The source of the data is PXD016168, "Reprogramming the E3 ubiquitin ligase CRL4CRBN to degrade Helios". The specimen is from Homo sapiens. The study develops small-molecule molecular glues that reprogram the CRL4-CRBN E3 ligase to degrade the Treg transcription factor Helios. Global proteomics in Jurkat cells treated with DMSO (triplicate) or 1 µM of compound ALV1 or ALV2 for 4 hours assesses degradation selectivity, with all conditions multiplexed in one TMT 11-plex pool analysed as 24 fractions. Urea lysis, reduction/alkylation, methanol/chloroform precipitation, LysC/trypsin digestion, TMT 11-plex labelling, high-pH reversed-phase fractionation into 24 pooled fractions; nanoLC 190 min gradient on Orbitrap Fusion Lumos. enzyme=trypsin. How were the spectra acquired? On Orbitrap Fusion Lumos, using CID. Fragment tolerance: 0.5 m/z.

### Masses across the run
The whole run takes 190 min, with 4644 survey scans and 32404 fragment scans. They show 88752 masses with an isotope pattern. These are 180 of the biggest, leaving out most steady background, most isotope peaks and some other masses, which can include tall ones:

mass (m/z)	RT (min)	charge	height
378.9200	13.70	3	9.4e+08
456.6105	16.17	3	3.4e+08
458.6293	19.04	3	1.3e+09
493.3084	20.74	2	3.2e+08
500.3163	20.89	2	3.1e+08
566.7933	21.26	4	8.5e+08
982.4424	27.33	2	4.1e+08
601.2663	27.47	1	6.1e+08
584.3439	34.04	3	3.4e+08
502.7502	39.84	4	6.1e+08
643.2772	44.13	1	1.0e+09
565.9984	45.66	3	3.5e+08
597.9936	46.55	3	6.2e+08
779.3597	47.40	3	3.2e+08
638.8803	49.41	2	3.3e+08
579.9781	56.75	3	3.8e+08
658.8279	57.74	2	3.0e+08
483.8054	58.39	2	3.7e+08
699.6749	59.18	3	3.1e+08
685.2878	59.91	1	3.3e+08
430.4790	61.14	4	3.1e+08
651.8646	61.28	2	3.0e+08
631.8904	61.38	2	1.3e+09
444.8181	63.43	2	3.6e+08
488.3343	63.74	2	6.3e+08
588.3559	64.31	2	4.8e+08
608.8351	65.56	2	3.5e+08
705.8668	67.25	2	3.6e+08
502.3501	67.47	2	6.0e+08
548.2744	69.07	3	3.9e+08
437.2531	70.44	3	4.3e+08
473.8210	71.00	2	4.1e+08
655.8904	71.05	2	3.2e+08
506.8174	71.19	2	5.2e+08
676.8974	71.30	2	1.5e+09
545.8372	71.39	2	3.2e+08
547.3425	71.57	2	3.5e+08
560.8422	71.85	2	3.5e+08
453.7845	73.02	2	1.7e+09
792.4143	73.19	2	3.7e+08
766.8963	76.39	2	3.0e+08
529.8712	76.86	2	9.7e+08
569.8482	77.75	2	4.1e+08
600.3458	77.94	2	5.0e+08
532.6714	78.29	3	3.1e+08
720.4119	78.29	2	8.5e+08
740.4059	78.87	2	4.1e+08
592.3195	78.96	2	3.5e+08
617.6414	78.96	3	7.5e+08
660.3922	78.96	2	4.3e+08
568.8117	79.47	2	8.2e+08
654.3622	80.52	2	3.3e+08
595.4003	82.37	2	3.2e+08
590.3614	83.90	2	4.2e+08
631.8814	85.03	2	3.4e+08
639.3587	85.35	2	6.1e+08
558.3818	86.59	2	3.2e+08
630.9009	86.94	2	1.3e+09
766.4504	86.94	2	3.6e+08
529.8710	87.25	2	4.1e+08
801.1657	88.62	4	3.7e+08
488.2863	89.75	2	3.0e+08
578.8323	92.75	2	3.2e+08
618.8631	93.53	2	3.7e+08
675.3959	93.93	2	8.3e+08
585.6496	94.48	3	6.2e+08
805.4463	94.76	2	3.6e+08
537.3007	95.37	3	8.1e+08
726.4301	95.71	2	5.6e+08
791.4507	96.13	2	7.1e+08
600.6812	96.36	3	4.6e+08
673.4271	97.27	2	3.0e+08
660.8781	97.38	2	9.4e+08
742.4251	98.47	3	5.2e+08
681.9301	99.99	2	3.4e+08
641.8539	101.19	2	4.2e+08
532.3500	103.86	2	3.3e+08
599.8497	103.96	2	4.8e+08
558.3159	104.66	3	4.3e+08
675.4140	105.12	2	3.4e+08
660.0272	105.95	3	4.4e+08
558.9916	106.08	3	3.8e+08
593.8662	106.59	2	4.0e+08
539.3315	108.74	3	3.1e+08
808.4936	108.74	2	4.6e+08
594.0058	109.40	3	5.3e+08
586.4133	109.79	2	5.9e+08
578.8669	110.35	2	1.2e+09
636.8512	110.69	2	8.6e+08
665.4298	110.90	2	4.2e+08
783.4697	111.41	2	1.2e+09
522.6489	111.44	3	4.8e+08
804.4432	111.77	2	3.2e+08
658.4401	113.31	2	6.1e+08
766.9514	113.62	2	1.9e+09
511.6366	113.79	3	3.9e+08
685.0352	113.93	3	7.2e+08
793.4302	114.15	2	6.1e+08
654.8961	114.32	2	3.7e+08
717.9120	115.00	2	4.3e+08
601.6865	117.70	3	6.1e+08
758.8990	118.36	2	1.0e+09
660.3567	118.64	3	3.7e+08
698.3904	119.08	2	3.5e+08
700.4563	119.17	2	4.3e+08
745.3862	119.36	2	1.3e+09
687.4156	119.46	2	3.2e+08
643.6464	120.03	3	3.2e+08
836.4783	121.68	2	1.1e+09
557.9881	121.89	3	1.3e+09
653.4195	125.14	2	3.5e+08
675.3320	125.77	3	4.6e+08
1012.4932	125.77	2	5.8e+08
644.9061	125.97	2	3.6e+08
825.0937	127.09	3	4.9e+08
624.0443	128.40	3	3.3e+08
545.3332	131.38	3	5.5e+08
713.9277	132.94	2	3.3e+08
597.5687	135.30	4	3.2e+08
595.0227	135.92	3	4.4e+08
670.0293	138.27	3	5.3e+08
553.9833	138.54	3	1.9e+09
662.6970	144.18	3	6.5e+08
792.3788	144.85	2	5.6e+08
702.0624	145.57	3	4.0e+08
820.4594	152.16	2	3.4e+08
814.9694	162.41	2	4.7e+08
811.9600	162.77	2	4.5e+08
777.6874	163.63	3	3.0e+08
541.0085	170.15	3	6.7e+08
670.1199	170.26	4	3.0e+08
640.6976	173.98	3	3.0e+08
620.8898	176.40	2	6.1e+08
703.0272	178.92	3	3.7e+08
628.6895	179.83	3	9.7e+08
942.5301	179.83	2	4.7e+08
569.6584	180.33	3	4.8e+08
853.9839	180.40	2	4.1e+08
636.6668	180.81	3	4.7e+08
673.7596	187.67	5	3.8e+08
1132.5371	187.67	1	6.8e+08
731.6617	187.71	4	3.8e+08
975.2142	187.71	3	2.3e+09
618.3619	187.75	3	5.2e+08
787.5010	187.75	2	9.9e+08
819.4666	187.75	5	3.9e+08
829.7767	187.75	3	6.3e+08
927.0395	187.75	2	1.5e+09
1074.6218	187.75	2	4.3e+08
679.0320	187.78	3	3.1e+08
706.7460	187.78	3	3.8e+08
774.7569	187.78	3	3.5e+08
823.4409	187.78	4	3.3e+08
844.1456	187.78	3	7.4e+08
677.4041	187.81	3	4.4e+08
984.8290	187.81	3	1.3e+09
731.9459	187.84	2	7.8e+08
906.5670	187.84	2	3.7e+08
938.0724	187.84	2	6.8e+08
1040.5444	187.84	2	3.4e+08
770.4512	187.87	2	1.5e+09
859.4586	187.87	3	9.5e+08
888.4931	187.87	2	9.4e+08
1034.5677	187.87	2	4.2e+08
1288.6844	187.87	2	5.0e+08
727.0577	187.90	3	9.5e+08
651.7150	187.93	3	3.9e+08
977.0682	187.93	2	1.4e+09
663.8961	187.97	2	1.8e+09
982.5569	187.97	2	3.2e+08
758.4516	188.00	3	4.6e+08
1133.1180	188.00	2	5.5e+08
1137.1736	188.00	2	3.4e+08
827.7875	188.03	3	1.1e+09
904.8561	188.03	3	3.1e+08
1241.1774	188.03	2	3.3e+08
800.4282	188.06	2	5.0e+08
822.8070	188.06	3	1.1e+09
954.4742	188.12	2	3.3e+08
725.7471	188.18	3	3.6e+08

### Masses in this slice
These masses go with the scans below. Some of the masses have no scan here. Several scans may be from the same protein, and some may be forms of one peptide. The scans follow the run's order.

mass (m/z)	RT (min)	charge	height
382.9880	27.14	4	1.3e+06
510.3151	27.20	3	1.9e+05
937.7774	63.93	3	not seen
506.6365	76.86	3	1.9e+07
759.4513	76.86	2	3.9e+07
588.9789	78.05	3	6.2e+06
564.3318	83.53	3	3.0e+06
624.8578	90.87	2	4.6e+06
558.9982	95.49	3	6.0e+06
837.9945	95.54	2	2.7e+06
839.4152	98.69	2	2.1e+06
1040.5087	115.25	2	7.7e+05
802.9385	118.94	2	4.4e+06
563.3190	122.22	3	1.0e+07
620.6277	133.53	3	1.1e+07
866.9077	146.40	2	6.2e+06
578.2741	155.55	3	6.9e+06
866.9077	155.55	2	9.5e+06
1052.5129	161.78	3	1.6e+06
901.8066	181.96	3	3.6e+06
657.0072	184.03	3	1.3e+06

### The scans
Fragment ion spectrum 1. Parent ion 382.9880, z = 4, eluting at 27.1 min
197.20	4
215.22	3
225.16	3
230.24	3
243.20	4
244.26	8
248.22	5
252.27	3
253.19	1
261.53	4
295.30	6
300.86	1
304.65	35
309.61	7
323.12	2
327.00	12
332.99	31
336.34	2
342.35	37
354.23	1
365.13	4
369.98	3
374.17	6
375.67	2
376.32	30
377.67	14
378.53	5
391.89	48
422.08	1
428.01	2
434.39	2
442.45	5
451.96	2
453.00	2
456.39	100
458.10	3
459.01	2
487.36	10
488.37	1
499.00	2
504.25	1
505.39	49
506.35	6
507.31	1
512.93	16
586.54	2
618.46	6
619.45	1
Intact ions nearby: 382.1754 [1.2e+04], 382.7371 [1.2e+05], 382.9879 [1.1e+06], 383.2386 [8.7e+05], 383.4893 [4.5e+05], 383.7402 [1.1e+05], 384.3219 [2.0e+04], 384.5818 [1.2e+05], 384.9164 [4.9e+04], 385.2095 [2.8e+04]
Peak identities:
mz,ion
376.32,y1+
377.67,y4++
487.36,y2-NH3+
488.37,y2-NH3+ iso1
First choice: [TMT6plex]-TLSMLHLQK[TMT6plex] (high, 90%)
Protein: NLR family CARD domain-containing protein 3 (NLRC3, Q7RTR2)

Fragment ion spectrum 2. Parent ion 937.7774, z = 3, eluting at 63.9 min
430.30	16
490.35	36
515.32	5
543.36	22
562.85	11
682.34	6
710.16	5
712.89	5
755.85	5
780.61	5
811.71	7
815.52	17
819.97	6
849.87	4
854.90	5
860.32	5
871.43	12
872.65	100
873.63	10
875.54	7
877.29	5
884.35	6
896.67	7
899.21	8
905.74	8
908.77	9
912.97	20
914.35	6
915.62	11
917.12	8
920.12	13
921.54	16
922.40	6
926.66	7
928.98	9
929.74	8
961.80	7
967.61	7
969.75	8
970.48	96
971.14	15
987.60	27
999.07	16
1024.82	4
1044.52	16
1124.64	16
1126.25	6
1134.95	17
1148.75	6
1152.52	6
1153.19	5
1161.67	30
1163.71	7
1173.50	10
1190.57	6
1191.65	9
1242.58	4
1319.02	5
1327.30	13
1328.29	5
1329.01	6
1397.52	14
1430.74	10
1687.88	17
Peak identities:
mz,ion
490.35,y2+
815.52,y5+
872.65,y6+
987.60,y7+
1124.64,y8+
562.85,y8++
755.85,y11++
819.97,y12++
884.35,y13++
1134.95,y17++
1191.65,y18++
430.30,b2+
543.36,b3+
1044.52,b7+
1173.50,b8+
1430.74,b10+
1687.88,b12+
912.97,b13++
970.48,b14++
999.07,b15++
1161.67,b18++
682.34,y10-H2O++
875.54,y13-H2O++
1152.52,b18-H2O++
515.32,a3+
873.63,y6+ iso1
First choice: [TMT6plex]-AEIPC[Carbamidomethyl]EDEQEQEHN[Deamidated]GPLDNK[TMT6plex] (very high, 99%)
Protein: SRSF protein kinase 1 (SRPK1, Q96SB4)

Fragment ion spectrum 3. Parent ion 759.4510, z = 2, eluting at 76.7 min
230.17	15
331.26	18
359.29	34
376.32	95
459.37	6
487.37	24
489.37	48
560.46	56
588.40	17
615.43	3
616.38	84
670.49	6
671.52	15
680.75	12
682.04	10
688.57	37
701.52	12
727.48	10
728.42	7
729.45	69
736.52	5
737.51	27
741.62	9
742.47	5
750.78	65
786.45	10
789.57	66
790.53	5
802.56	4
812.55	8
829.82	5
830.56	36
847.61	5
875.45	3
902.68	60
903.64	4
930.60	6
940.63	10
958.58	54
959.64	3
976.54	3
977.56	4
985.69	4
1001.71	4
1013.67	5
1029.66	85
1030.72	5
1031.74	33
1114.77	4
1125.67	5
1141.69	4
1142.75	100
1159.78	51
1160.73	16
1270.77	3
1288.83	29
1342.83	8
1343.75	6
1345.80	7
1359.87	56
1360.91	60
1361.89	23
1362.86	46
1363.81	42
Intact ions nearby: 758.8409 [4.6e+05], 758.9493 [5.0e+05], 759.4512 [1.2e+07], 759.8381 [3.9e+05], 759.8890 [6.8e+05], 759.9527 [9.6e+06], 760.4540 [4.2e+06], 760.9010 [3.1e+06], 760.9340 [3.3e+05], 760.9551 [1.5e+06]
Peak identities:
mz,ion
376.32,y1+
489.37,y2+
560.46,y3+
688.57,y4+
789.57,y5+
902.68,y6+
1031.74,y7+
1159.78,y8+
359.29,b1+
487.37,b2+
616.38,b3+
729.45,b4+
830.56,b5+
958.58,b6+
1029.66,b7+
1142.75,b8+
670.49,y4-H2O+
671.52,y4-NH3+
1013.67,y7-H2O+
1141.69,y8-H2O+
812.55,b5-H2O+
940.63,b6-H2O+
1125.67,b8-NH3+
331.26,a1+
459.37,a2+
588.40,a3+
701.52,a4+
802.56,a5+
930.60,a6+
1001.71,a7+
1114.77,a8+
750.78,parent-H2O++
790.53,y5+ iso1
903.64,y6+ iso1
959.64,b6+ iso1
1030.72,b7+ iso1
1160.73,y8+ iso1
First choice: [TMT6plex]-EQELTQAIK[TMT6plex] (very high, 99%)
Protein: ESF1 homolog (ESF1, Q9H501)

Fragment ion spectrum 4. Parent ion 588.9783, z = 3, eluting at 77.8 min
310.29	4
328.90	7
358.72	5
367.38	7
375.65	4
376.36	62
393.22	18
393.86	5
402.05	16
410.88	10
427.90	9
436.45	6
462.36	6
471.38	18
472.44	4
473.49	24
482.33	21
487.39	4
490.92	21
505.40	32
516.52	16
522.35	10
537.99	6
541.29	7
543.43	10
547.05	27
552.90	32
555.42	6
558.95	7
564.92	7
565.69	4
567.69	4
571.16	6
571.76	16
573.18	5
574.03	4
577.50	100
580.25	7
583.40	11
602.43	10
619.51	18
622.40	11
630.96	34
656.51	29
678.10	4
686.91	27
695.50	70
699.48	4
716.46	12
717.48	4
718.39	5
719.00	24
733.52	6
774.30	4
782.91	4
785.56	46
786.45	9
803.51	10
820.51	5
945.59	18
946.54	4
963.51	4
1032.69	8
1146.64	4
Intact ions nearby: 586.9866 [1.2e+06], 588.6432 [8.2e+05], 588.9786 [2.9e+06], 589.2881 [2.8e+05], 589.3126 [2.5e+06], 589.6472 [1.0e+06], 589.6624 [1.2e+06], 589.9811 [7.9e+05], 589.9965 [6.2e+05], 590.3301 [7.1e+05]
Peak identities:
mz,ion
376.36,y1+
505.40,y2+
619.51,y3+
310.29,y3++
733.52,y4+
367.38,y4++
820.51,y5+
410.88,y5++
490.92,y6++
555.42,y7++
543.43,b3+
656.51,b4+
785.56,b5+
393.22,b5++
945.59,b6+
473.49,b6++
1032.69,b7+
1146.64,b8+
630.96,b9++
695.50,b10++
487.39,y2-H2O+
602.43,y3-NH3+
716.46,y4-NH3+
803.51,y5-NH3+
963.51,y6-NH3+
564.92,b8-H2O++
583.40,parent-H2O+++
717.48,y4-NH3+ iso1
786.45,b5+ iso1
946.54,b6+ iso1
First choice: [TMT6plex]-LEALEC[Carbamidomethyl]SNNEK[TMT6plex] (very high, 99%)
Protein: ATPase family AAA domain-containing protein 2B (ATAD2B, Q9ULI0)

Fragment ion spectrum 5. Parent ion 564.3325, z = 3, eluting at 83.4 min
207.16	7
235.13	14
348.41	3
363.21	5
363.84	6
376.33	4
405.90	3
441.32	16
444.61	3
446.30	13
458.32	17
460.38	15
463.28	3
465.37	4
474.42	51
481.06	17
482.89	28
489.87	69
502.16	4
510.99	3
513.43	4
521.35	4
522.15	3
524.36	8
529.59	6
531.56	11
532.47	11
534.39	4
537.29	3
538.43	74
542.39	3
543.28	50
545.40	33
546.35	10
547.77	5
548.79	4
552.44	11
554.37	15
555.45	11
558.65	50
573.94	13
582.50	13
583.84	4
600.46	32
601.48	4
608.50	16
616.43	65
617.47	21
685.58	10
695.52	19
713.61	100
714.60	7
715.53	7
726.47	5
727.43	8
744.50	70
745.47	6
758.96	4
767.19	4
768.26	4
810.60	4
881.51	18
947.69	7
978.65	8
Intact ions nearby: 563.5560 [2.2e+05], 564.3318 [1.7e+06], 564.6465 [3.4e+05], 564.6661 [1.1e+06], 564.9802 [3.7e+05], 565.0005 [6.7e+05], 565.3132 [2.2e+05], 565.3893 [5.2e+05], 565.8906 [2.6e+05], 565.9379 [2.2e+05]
Peak identities:
mz,ion
458.32,y4+
545.40,y5+
616.43,y6+
744.50,y7+
881.51,y8+
978.65,y9+
489.87,y9++
513.43,b3+
600.46,b4+
713.61,b5+
810.60,b6+
947.69,b7+
474.42,b7++
538.43,b8++
573.94,b9++
758.96,b13++
726.47,y7-H2O+
727.43,y7-NH3+
481.06,y9-H2O++
582.50,b4-H2O+
695.52,b5-H2O+
465.37,b7-H2O++
608.50,b10-H2O++
685.58,a5+
441.32,y8++ or y4-NH3+
558.65,parent-H2O+++
601.48,b4+ iso1
714.60,b5+ iso1
745.47,y7+ iso1
First choice: [TMT6plex]-GILSLPHQASPVSR (very high, 99%)
Protein: E3 SUMO-protein ligase PIAS1 (PIAS1, O75925)

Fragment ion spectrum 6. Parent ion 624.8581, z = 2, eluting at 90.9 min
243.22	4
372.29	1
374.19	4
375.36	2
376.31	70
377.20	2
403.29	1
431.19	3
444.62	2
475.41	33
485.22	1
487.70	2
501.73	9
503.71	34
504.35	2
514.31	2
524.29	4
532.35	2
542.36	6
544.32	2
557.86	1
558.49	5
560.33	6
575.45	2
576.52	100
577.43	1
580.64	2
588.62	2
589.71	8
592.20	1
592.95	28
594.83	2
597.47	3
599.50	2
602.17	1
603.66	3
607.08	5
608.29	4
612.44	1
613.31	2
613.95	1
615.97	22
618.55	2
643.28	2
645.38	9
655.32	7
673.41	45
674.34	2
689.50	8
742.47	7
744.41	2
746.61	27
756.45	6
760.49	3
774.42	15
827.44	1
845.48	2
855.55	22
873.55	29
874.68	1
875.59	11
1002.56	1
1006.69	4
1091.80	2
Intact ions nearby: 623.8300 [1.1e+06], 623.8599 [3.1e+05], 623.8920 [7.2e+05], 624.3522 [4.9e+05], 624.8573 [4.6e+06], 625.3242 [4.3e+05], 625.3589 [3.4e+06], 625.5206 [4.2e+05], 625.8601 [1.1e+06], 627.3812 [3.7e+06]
Peak identities:
mz,ion
376.31,y1+
475.41,y2+
576.52,y3+
689.50,y4+
746.61,y5+
875.59,y6+
1006.69,y7+
503.71,y7++
243.22,b2+
374.19,b3+
560.33,b5+
673.41,b6+
774.42,b7+
873.55,b8+
558.49,y3-H2O+
542.36,b5-H2O+
655.32,b6-H2O+
756.45,b7-H2O+
855.55,b8-H2O+
645.38,a6+
845.48,a8+
615.97,parent-H2O++
377.20,y1+ iso1
577.43,y3+ iso1
674.34,b6+ iso1
874.68,b8+ iso1
First choice: LEMEGITVK[TMT6plex] (very high, 99%)
Protein: Probable ATP-dependent RNA helicase DDX46 (DDX46, Q7L014)

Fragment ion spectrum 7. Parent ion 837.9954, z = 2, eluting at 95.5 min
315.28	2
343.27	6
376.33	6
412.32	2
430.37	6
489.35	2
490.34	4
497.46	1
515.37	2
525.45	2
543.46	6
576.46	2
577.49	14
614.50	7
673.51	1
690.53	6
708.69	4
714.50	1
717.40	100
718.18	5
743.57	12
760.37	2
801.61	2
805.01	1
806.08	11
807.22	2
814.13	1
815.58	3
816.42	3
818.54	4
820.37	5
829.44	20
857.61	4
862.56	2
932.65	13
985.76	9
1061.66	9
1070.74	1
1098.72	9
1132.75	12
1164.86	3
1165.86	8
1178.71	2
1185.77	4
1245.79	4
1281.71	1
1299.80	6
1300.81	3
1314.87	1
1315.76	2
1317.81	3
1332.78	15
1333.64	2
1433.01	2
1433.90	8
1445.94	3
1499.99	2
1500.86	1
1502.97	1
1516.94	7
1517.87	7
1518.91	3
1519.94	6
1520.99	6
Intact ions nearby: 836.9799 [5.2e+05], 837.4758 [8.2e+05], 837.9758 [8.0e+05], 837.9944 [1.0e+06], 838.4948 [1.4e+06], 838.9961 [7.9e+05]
Peak identities:
mz,ion
376.33,y1+
490.34,y2+
577.49,y3+
690.53,y4+
818.54,y5+
932.65,y6+
1061.66,y7+
1132.75,y8+
1245.79,y9+
1332.78,y10+
343.27,b1+
430.37,b2+
543.46,b3+
614.50,b4+
743.57,b5+
857.61,b6+
985.76,b7+
1098.72,b8+
1185.77,b9+
1299.80,b10+
412.32,b2-H2O+
525.45,b3-H2O+
315.28,a1+
515.37,a3+
1300.81,b10+ iso1
1333.64,y10+ iso1
First choice: [TMT6plex]-ISLAENQISNK[TMT6plex] (very high, 99%)
Protein: NLR family CARD domain-containing protein 3 (NLRC3, Q7RTR2)

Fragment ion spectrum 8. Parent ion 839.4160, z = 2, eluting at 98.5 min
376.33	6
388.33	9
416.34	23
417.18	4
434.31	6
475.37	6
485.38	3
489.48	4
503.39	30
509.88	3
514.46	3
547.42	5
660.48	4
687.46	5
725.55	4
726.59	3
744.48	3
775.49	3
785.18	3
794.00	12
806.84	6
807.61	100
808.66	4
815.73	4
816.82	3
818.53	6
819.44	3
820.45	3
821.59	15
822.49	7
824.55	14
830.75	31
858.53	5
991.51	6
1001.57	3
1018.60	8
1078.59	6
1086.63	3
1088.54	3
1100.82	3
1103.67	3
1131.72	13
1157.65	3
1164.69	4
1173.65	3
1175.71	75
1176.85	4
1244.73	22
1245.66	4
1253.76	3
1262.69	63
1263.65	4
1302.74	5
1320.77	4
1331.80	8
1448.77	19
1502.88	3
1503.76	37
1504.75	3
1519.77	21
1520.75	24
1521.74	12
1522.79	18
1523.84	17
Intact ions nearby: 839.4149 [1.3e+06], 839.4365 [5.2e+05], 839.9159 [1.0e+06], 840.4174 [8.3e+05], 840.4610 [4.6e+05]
Peak identities:
mz,ion
434.31,y4+
547.42,y5+
660.48,y6+
820.45,y7+
991.51,y9+
1078.59,y10+
1175.71,y11+
1262.69,y12+
416.34,b1+
503.39,b2+
687.46,b4+
744.48,b5+
858.53,b6+
1018.60,b7+
1131.72,b8+
1244.73,b9+
1331.80,b10+
1503.76,b12+
1157.65,y11-H2O+
485.38,b2-H2O+
1001.57,b7-NH3+
388.33,a1+
475.37,a2+
1103.67,a8+
830.75,parent-H2O++
1176.85,y11+ iso1
1263.65,y12+ iso1
1504.75,b12+ iso1
First choice: [TMT6plex]-WSPSGNC[Carbamidomethyl]LLSGDR (very high, 99%)
Protein: Intraflagellar transport protein 140 homolog (IFT140, Q96RY7)

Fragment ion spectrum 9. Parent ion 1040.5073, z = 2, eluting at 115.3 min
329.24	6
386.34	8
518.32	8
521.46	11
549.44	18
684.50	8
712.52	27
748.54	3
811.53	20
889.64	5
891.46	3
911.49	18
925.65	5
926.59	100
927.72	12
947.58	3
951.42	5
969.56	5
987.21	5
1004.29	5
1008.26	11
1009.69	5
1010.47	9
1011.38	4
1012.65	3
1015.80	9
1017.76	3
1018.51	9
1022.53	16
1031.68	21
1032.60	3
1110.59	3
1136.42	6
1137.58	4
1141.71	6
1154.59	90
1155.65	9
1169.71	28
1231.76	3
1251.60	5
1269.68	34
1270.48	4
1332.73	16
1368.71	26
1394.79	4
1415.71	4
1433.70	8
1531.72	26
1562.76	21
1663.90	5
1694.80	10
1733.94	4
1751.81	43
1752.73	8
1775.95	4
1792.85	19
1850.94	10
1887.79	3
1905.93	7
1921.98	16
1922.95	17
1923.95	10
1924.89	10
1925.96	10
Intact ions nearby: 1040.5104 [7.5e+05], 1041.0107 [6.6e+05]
Peak identities:
mz,ion
518.32,y4+
748.54,y6+
911.49,y7+
1154.59,y9+
1269.68,y10+
1368.71,y11+
1531.72,y12+
1694.80,y13+
1751.81,y14+
329.24,b1+
386.34,b2+
549.44,b3+
712.52,b4+
811.53,b5+
926.59,b6+
1169.71,b8+
1332.73,b9+
1433.70,b10+
1562.76,b11+
1663.90,b12+
1792.85,b13+
1905.93,b14+
1251.60,y10-H2O+
1733.94,y14-H2O+
1415.71,b10-H2O+
1775.95,b13-NH3+
521.46,a3+
684.50,a4+
1012.65,a7+
1141.71,a8+
1022.53,y8-H2O+ or b7-H2O+
1031.68,parent-H2O++
927.72,b6+ iso1
1155.65,y9+ iso1
1752.73,y14+ iso1
First choice: [TMT6plex]-VGYYVN[Deamidated]NEYTETELR (very high, 98%)
Protein: Histone chaperone ASF1A (ASF1A, Q9Y294)

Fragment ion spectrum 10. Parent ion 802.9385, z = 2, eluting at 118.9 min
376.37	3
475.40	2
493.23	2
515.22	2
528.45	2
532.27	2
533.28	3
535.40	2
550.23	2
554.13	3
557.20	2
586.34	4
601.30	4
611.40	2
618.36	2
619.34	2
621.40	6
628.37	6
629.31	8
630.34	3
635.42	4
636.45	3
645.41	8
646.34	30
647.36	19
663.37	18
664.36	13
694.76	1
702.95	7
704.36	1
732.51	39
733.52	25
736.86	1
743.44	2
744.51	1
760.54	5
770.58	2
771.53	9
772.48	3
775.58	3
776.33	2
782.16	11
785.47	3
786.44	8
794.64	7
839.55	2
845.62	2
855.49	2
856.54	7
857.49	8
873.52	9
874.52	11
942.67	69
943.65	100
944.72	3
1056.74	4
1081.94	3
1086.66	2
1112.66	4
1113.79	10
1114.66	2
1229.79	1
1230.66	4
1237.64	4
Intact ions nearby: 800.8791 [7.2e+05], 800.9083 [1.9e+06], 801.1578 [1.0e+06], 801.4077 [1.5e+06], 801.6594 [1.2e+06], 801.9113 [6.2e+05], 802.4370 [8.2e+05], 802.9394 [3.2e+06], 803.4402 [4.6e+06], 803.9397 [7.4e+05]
Peak identities:
mz,ion
376.37,y1+
635.42,y3+
732.51,y4+
845.62,y5+
942.67,y6+
663.37,b6+
760.54,b7+
873.52,b8+
618.36,y3-NH3+
532.27,b5-H2O+
533.28,b5-NH3+
645.41,b6-H2O+
646.34,b6-NH3+
855.49,b8-H2O+
856.54,b8-NH3+
First choice: SNYQGLPLPC[Carbamidomethyl]VK[TMT6plex] (very high, 99%)
Protein: SRSF protein kinase 1 (SRPK1, Q96SB4)

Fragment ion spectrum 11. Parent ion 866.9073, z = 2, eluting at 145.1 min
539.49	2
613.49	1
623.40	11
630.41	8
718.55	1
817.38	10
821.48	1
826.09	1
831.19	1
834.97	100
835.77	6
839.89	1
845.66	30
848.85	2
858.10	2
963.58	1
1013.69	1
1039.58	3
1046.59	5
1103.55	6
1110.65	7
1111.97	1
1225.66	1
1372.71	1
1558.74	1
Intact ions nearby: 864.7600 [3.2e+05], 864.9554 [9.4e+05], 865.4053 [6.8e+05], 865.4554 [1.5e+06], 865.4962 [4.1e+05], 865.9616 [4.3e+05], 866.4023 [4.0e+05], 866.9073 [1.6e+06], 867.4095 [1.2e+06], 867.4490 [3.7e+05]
Peak identities:
mz,ion
630.41,y5+
1110.65,y9+
623.40,b3+
1103.55,b7+
1558.74,b11+
First choice: [TMT6plex]-MFDM[Oxidation]GFEPQVMR (high, 90%)
Protein: Probable ATP-dependent RNA helicase DDX46 (DDX46, Q7L014)

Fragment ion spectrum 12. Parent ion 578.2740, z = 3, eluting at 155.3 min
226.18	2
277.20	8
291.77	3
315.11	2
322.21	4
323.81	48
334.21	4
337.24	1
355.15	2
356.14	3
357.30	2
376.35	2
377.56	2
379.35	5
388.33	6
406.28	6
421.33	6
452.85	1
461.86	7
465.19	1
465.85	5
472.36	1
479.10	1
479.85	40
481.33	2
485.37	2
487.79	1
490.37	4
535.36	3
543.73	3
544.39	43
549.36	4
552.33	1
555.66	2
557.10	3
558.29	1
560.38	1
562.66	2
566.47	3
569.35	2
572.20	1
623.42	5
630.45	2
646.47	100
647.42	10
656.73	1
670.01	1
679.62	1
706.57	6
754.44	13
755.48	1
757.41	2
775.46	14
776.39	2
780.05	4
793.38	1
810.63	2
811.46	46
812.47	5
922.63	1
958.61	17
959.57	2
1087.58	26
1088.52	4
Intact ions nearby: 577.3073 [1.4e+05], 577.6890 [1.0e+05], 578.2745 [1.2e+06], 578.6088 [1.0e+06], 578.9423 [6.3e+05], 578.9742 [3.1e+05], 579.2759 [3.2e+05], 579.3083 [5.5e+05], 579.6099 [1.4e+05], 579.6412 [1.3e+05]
Peak identities:
mz,ion
322.21,y2+
421.33,y3+
549.36,y4+
646.47,y5+
323.81,y5++
775.46,y6+
388.33,y6++
461.86,y7++
623.42,b3+
754.44,b4+
811.46,b5+
958.61,b6+
479.85,b6++
1087.58,b7+
544.39,b7++
706.57,b10++
780.05,b11++
379.35,y6-H2O++
535.36,b7-H2O++
647.42,y5+ iso1
755.48,b4+ iso1
776.39,y6+ iso1
812.47,b5+ iso1
959.57,b6+ iso1
1088.52,b7+ iso1
First choice: [TMT6plex]-MFDMGFEPQVM[Oxidation]R (very high, 99%)
Protein: Probable ATP-dependent RNA helicase DDX46 (DDX46, Q7L014)

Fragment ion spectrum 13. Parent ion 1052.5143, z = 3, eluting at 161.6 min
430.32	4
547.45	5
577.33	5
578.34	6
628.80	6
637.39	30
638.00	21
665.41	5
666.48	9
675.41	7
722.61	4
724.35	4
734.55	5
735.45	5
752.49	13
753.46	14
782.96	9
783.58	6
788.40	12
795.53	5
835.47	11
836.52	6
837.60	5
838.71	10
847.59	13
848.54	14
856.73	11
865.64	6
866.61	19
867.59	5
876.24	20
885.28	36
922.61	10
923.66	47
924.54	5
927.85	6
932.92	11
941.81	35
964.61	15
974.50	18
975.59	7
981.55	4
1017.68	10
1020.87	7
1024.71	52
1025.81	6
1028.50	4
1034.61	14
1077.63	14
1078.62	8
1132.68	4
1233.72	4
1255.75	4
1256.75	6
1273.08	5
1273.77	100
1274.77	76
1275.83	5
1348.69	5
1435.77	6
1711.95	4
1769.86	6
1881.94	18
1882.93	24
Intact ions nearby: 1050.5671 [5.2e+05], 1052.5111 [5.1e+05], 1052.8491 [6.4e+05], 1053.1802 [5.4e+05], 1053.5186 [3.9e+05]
Peak identities:
mz,ion
547.45,y3+
675.41,y4+
835.47,y5+
964.61,y6+
1077.63,y7+
1273.77,y9+
637.39,y9++
722.61,y11++
788.40,b5+
974.50,b7+
1132.68,b9+
1233.72,b10+
1348.69,b11+
1435.77,b12+
1711.95,b14+
856.73,b14++
885.28,b15++
1881.94,b16+
941.81,b16++
1255.75,y9-H2O+
1256.75,y9-NH3+
1028.50,b8-NH3+
782.96,b13-H2O++
847.59,b14-H2O++
876.24,b15-H2O++
932.92,b16-H2O++ or b16-NH3++
836.52,y5+ iso1
975.59,b7+ iso1
1078.62,y7+ iso1
1274.77,y9+ iso1
1882.93,b16+ iso1
First choice: [TMT6plex]-GNC[Carbamidomethyl]LNGEASTDSFEGIPVLEC[Carbamidomethyl]QNGK[TMT6plex] selected as M+1 (very high, 99%)
Protein: ATPase family AAA domain-containing protein 2B (ATAD2B, Q9ULI0)

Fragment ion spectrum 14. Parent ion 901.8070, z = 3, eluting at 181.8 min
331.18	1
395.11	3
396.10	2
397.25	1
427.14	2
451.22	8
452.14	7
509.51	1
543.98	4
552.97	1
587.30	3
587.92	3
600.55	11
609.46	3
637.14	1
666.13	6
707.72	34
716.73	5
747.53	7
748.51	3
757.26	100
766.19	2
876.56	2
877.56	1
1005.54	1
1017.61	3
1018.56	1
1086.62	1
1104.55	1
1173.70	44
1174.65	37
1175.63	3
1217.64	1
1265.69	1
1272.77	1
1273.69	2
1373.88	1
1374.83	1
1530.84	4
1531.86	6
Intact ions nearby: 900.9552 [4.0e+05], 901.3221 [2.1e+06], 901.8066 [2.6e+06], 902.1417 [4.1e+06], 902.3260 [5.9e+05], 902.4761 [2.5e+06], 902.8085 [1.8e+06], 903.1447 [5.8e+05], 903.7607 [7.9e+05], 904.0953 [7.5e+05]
Peak identities:
mz,ion
747.53,y7+
876.56,y8+
1005.54,y9+
1173.70,y11+
587.30,y11++
1272.77,y12+
1373.88,y13+
1017.61,b7+
609.46,b9++
666.13,b10++
716.73,b11++
1530.84,b12+
766.19,b12++
600.55,b9-H2O++
707.72,b11-H2O++
757.26,b12-H2O++
748.51,y7+ iso1
877.56,y8+ iso1
1018.56,b7+ iso1
1174.65,y11+ iso1
1374.83,y13+ iso1
First choice: [TMT6plex]-TDSDQQISILTVPAEEPGTFAVR (high, 90%)
Protein: Rab proteins geranylgeranyltransferase component A 1 (CHM, P24386)

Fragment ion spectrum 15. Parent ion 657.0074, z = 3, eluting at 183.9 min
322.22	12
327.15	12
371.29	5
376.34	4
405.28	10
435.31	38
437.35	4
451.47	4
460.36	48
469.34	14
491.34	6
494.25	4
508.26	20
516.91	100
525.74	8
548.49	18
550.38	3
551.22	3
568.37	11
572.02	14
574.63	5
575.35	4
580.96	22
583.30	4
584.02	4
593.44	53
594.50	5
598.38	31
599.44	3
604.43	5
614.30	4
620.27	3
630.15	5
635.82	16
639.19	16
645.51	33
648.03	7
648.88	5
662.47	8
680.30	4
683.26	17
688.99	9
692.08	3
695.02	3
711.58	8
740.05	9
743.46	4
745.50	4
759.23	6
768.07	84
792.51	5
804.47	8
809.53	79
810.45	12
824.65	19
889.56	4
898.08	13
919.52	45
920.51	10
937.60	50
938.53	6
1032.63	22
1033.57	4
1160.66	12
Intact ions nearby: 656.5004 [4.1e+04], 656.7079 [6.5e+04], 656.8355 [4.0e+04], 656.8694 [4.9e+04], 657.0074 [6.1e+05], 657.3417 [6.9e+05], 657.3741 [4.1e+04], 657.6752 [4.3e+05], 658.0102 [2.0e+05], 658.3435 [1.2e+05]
Peak identities:
mz,ion
322.22,y2+
435.31,y3+
548.49,y4+
662.47,y5+
809.53,y6+
405.28,y6++
937.60,y7+
469.34,y7++
583.30,y9++
688.99,y11++
593.44,b3+
804.47,b5+
919.52,b6+
1032.63,b7+
516.91,b7++
1160.66,b8+
580.96,b8++
711.58,b10++
768.07,b11++
824.65,b12++
898.08,b13++
792.51,y6-NH3+
575.35,b3-H2O+
572.02,b8-H2O++
645.51,b9-H2O++
460.36,b6++ or y7-H2O++
594.50,b3+ iso1
810.45,y6+ iso1
920.51,b6+ iso1
938.53,y7+ iso1
1033.57,b7+ iso1
First choice: [TMT6plex]-ESFPNDLQFNILM[Oxidation]R (very high, 99%)
Protein: CLIP-associating protein 2 (CLASP2, O75122)

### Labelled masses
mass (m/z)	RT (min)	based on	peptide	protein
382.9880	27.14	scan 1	[TMT6plex]-TLSMLHLQK[TMT6plex]	NLRC3
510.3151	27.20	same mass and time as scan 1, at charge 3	[TMT6plex]-TLSMLHLQK[TMT6plex]	NLRC3
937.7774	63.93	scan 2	[TMT6plex]-AEIPC[Carbamidomethyl]EDEQEQEHN[Deamidated]GPLDNK[TMT6plex]	SRPK1
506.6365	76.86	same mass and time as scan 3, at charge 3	[TMT6plex]-EQELTQAIK[TMT6plex]	ESF1
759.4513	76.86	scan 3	[TMT6plex]-EQELTQAIK[TMT6plex]	ESF1
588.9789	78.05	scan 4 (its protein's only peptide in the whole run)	[TMT6plex]-LEALEC[Carbamidomethyl]SNNEK[TMT6plex]	ATAD2B (rests on one peptide)
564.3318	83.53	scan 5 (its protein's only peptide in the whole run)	[TMT6plex]-GILSLPHQASPVSR	PIAS1 (rests on one peptide)
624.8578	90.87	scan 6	LEMEGITVK[TMT6plex]	DDX46
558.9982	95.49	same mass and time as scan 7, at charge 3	[TMT6plex]-ISLAENQISNK[TMT6plex]	NLRC3
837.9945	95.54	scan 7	[TMT6plex]-ISLAENQISNK[TMT6plex]	NLRC3
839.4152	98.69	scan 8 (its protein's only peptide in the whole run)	[TMT6plex]-WSPSGNC[Carbamidomethyl]LLSGDR	IFT140 (rests on one peptide)
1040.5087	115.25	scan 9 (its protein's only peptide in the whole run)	[TMT6plex]-VGYYVN[Deamidated]NEYTETELR	ASF1A (rests on one peptide)
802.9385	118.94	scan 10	SNYQGLPLPC[Carbamidomethyl]VK[TMT6plex]	SRPK1
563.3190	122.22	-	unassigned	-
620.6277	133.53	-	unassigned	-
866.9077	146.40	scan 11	[TMT6plex]-MFDM[Oxidation]GFEPQVMR	DDX46
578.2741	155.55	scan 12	[TMT6plex]-MFDMGFEPQVM[Oxidation]R	DDX46
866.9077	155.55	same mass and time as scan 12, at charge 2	[TMT6plex]-MFDMGFEPQVM[Oxidation]R	DDX46
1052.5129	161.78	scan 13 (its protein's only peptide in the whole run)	[TMT6plex]-GNC[Carbamidomethyl]LNGEASTDSFEGIPVLEC[Carbamidomethyl]QNGK[TMT6plex] selected as M+1	ATAD2B (rests on one peptide)
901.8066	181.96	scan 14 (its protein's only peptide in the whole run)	[TMT6plex]-TDSDQQISILTVPAEEPGTFAVR	CHM (rests on one peptide)
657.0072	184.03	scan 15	[TMT6plex]-ESFPNDLQFNILM[Oxidation]R	CLASP2

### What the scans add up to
- Scans 1 and 7: 2 peptides of NLR family CARD domain-containing protein 3 (NLRC3, Q7RTR2). These scans cover residues 671-681 and 751-759 of its 1065 residues.
- Scans 2 and 10: 2 peptides of SRSF protein kinase 1 (SRPK1, Q96SB4). These scans cover residues 179-190 and 451-470 of its 655 residues.
- Scans 4 and 13: 2 peptides of ATPase family AAA domain-containing protein 2B (ATAD2B, Q9ULI0). These scans cover residues 1265-1289 and 1332-1342 of its 1458 residues.
- Scans 6, 11 and 12: 2 peptides of Probable ATP-dependent RNA helicase DDX46 (DDX46, Q7L014). These scans cover residues 355-363 and 534-545 of its 1031 residues.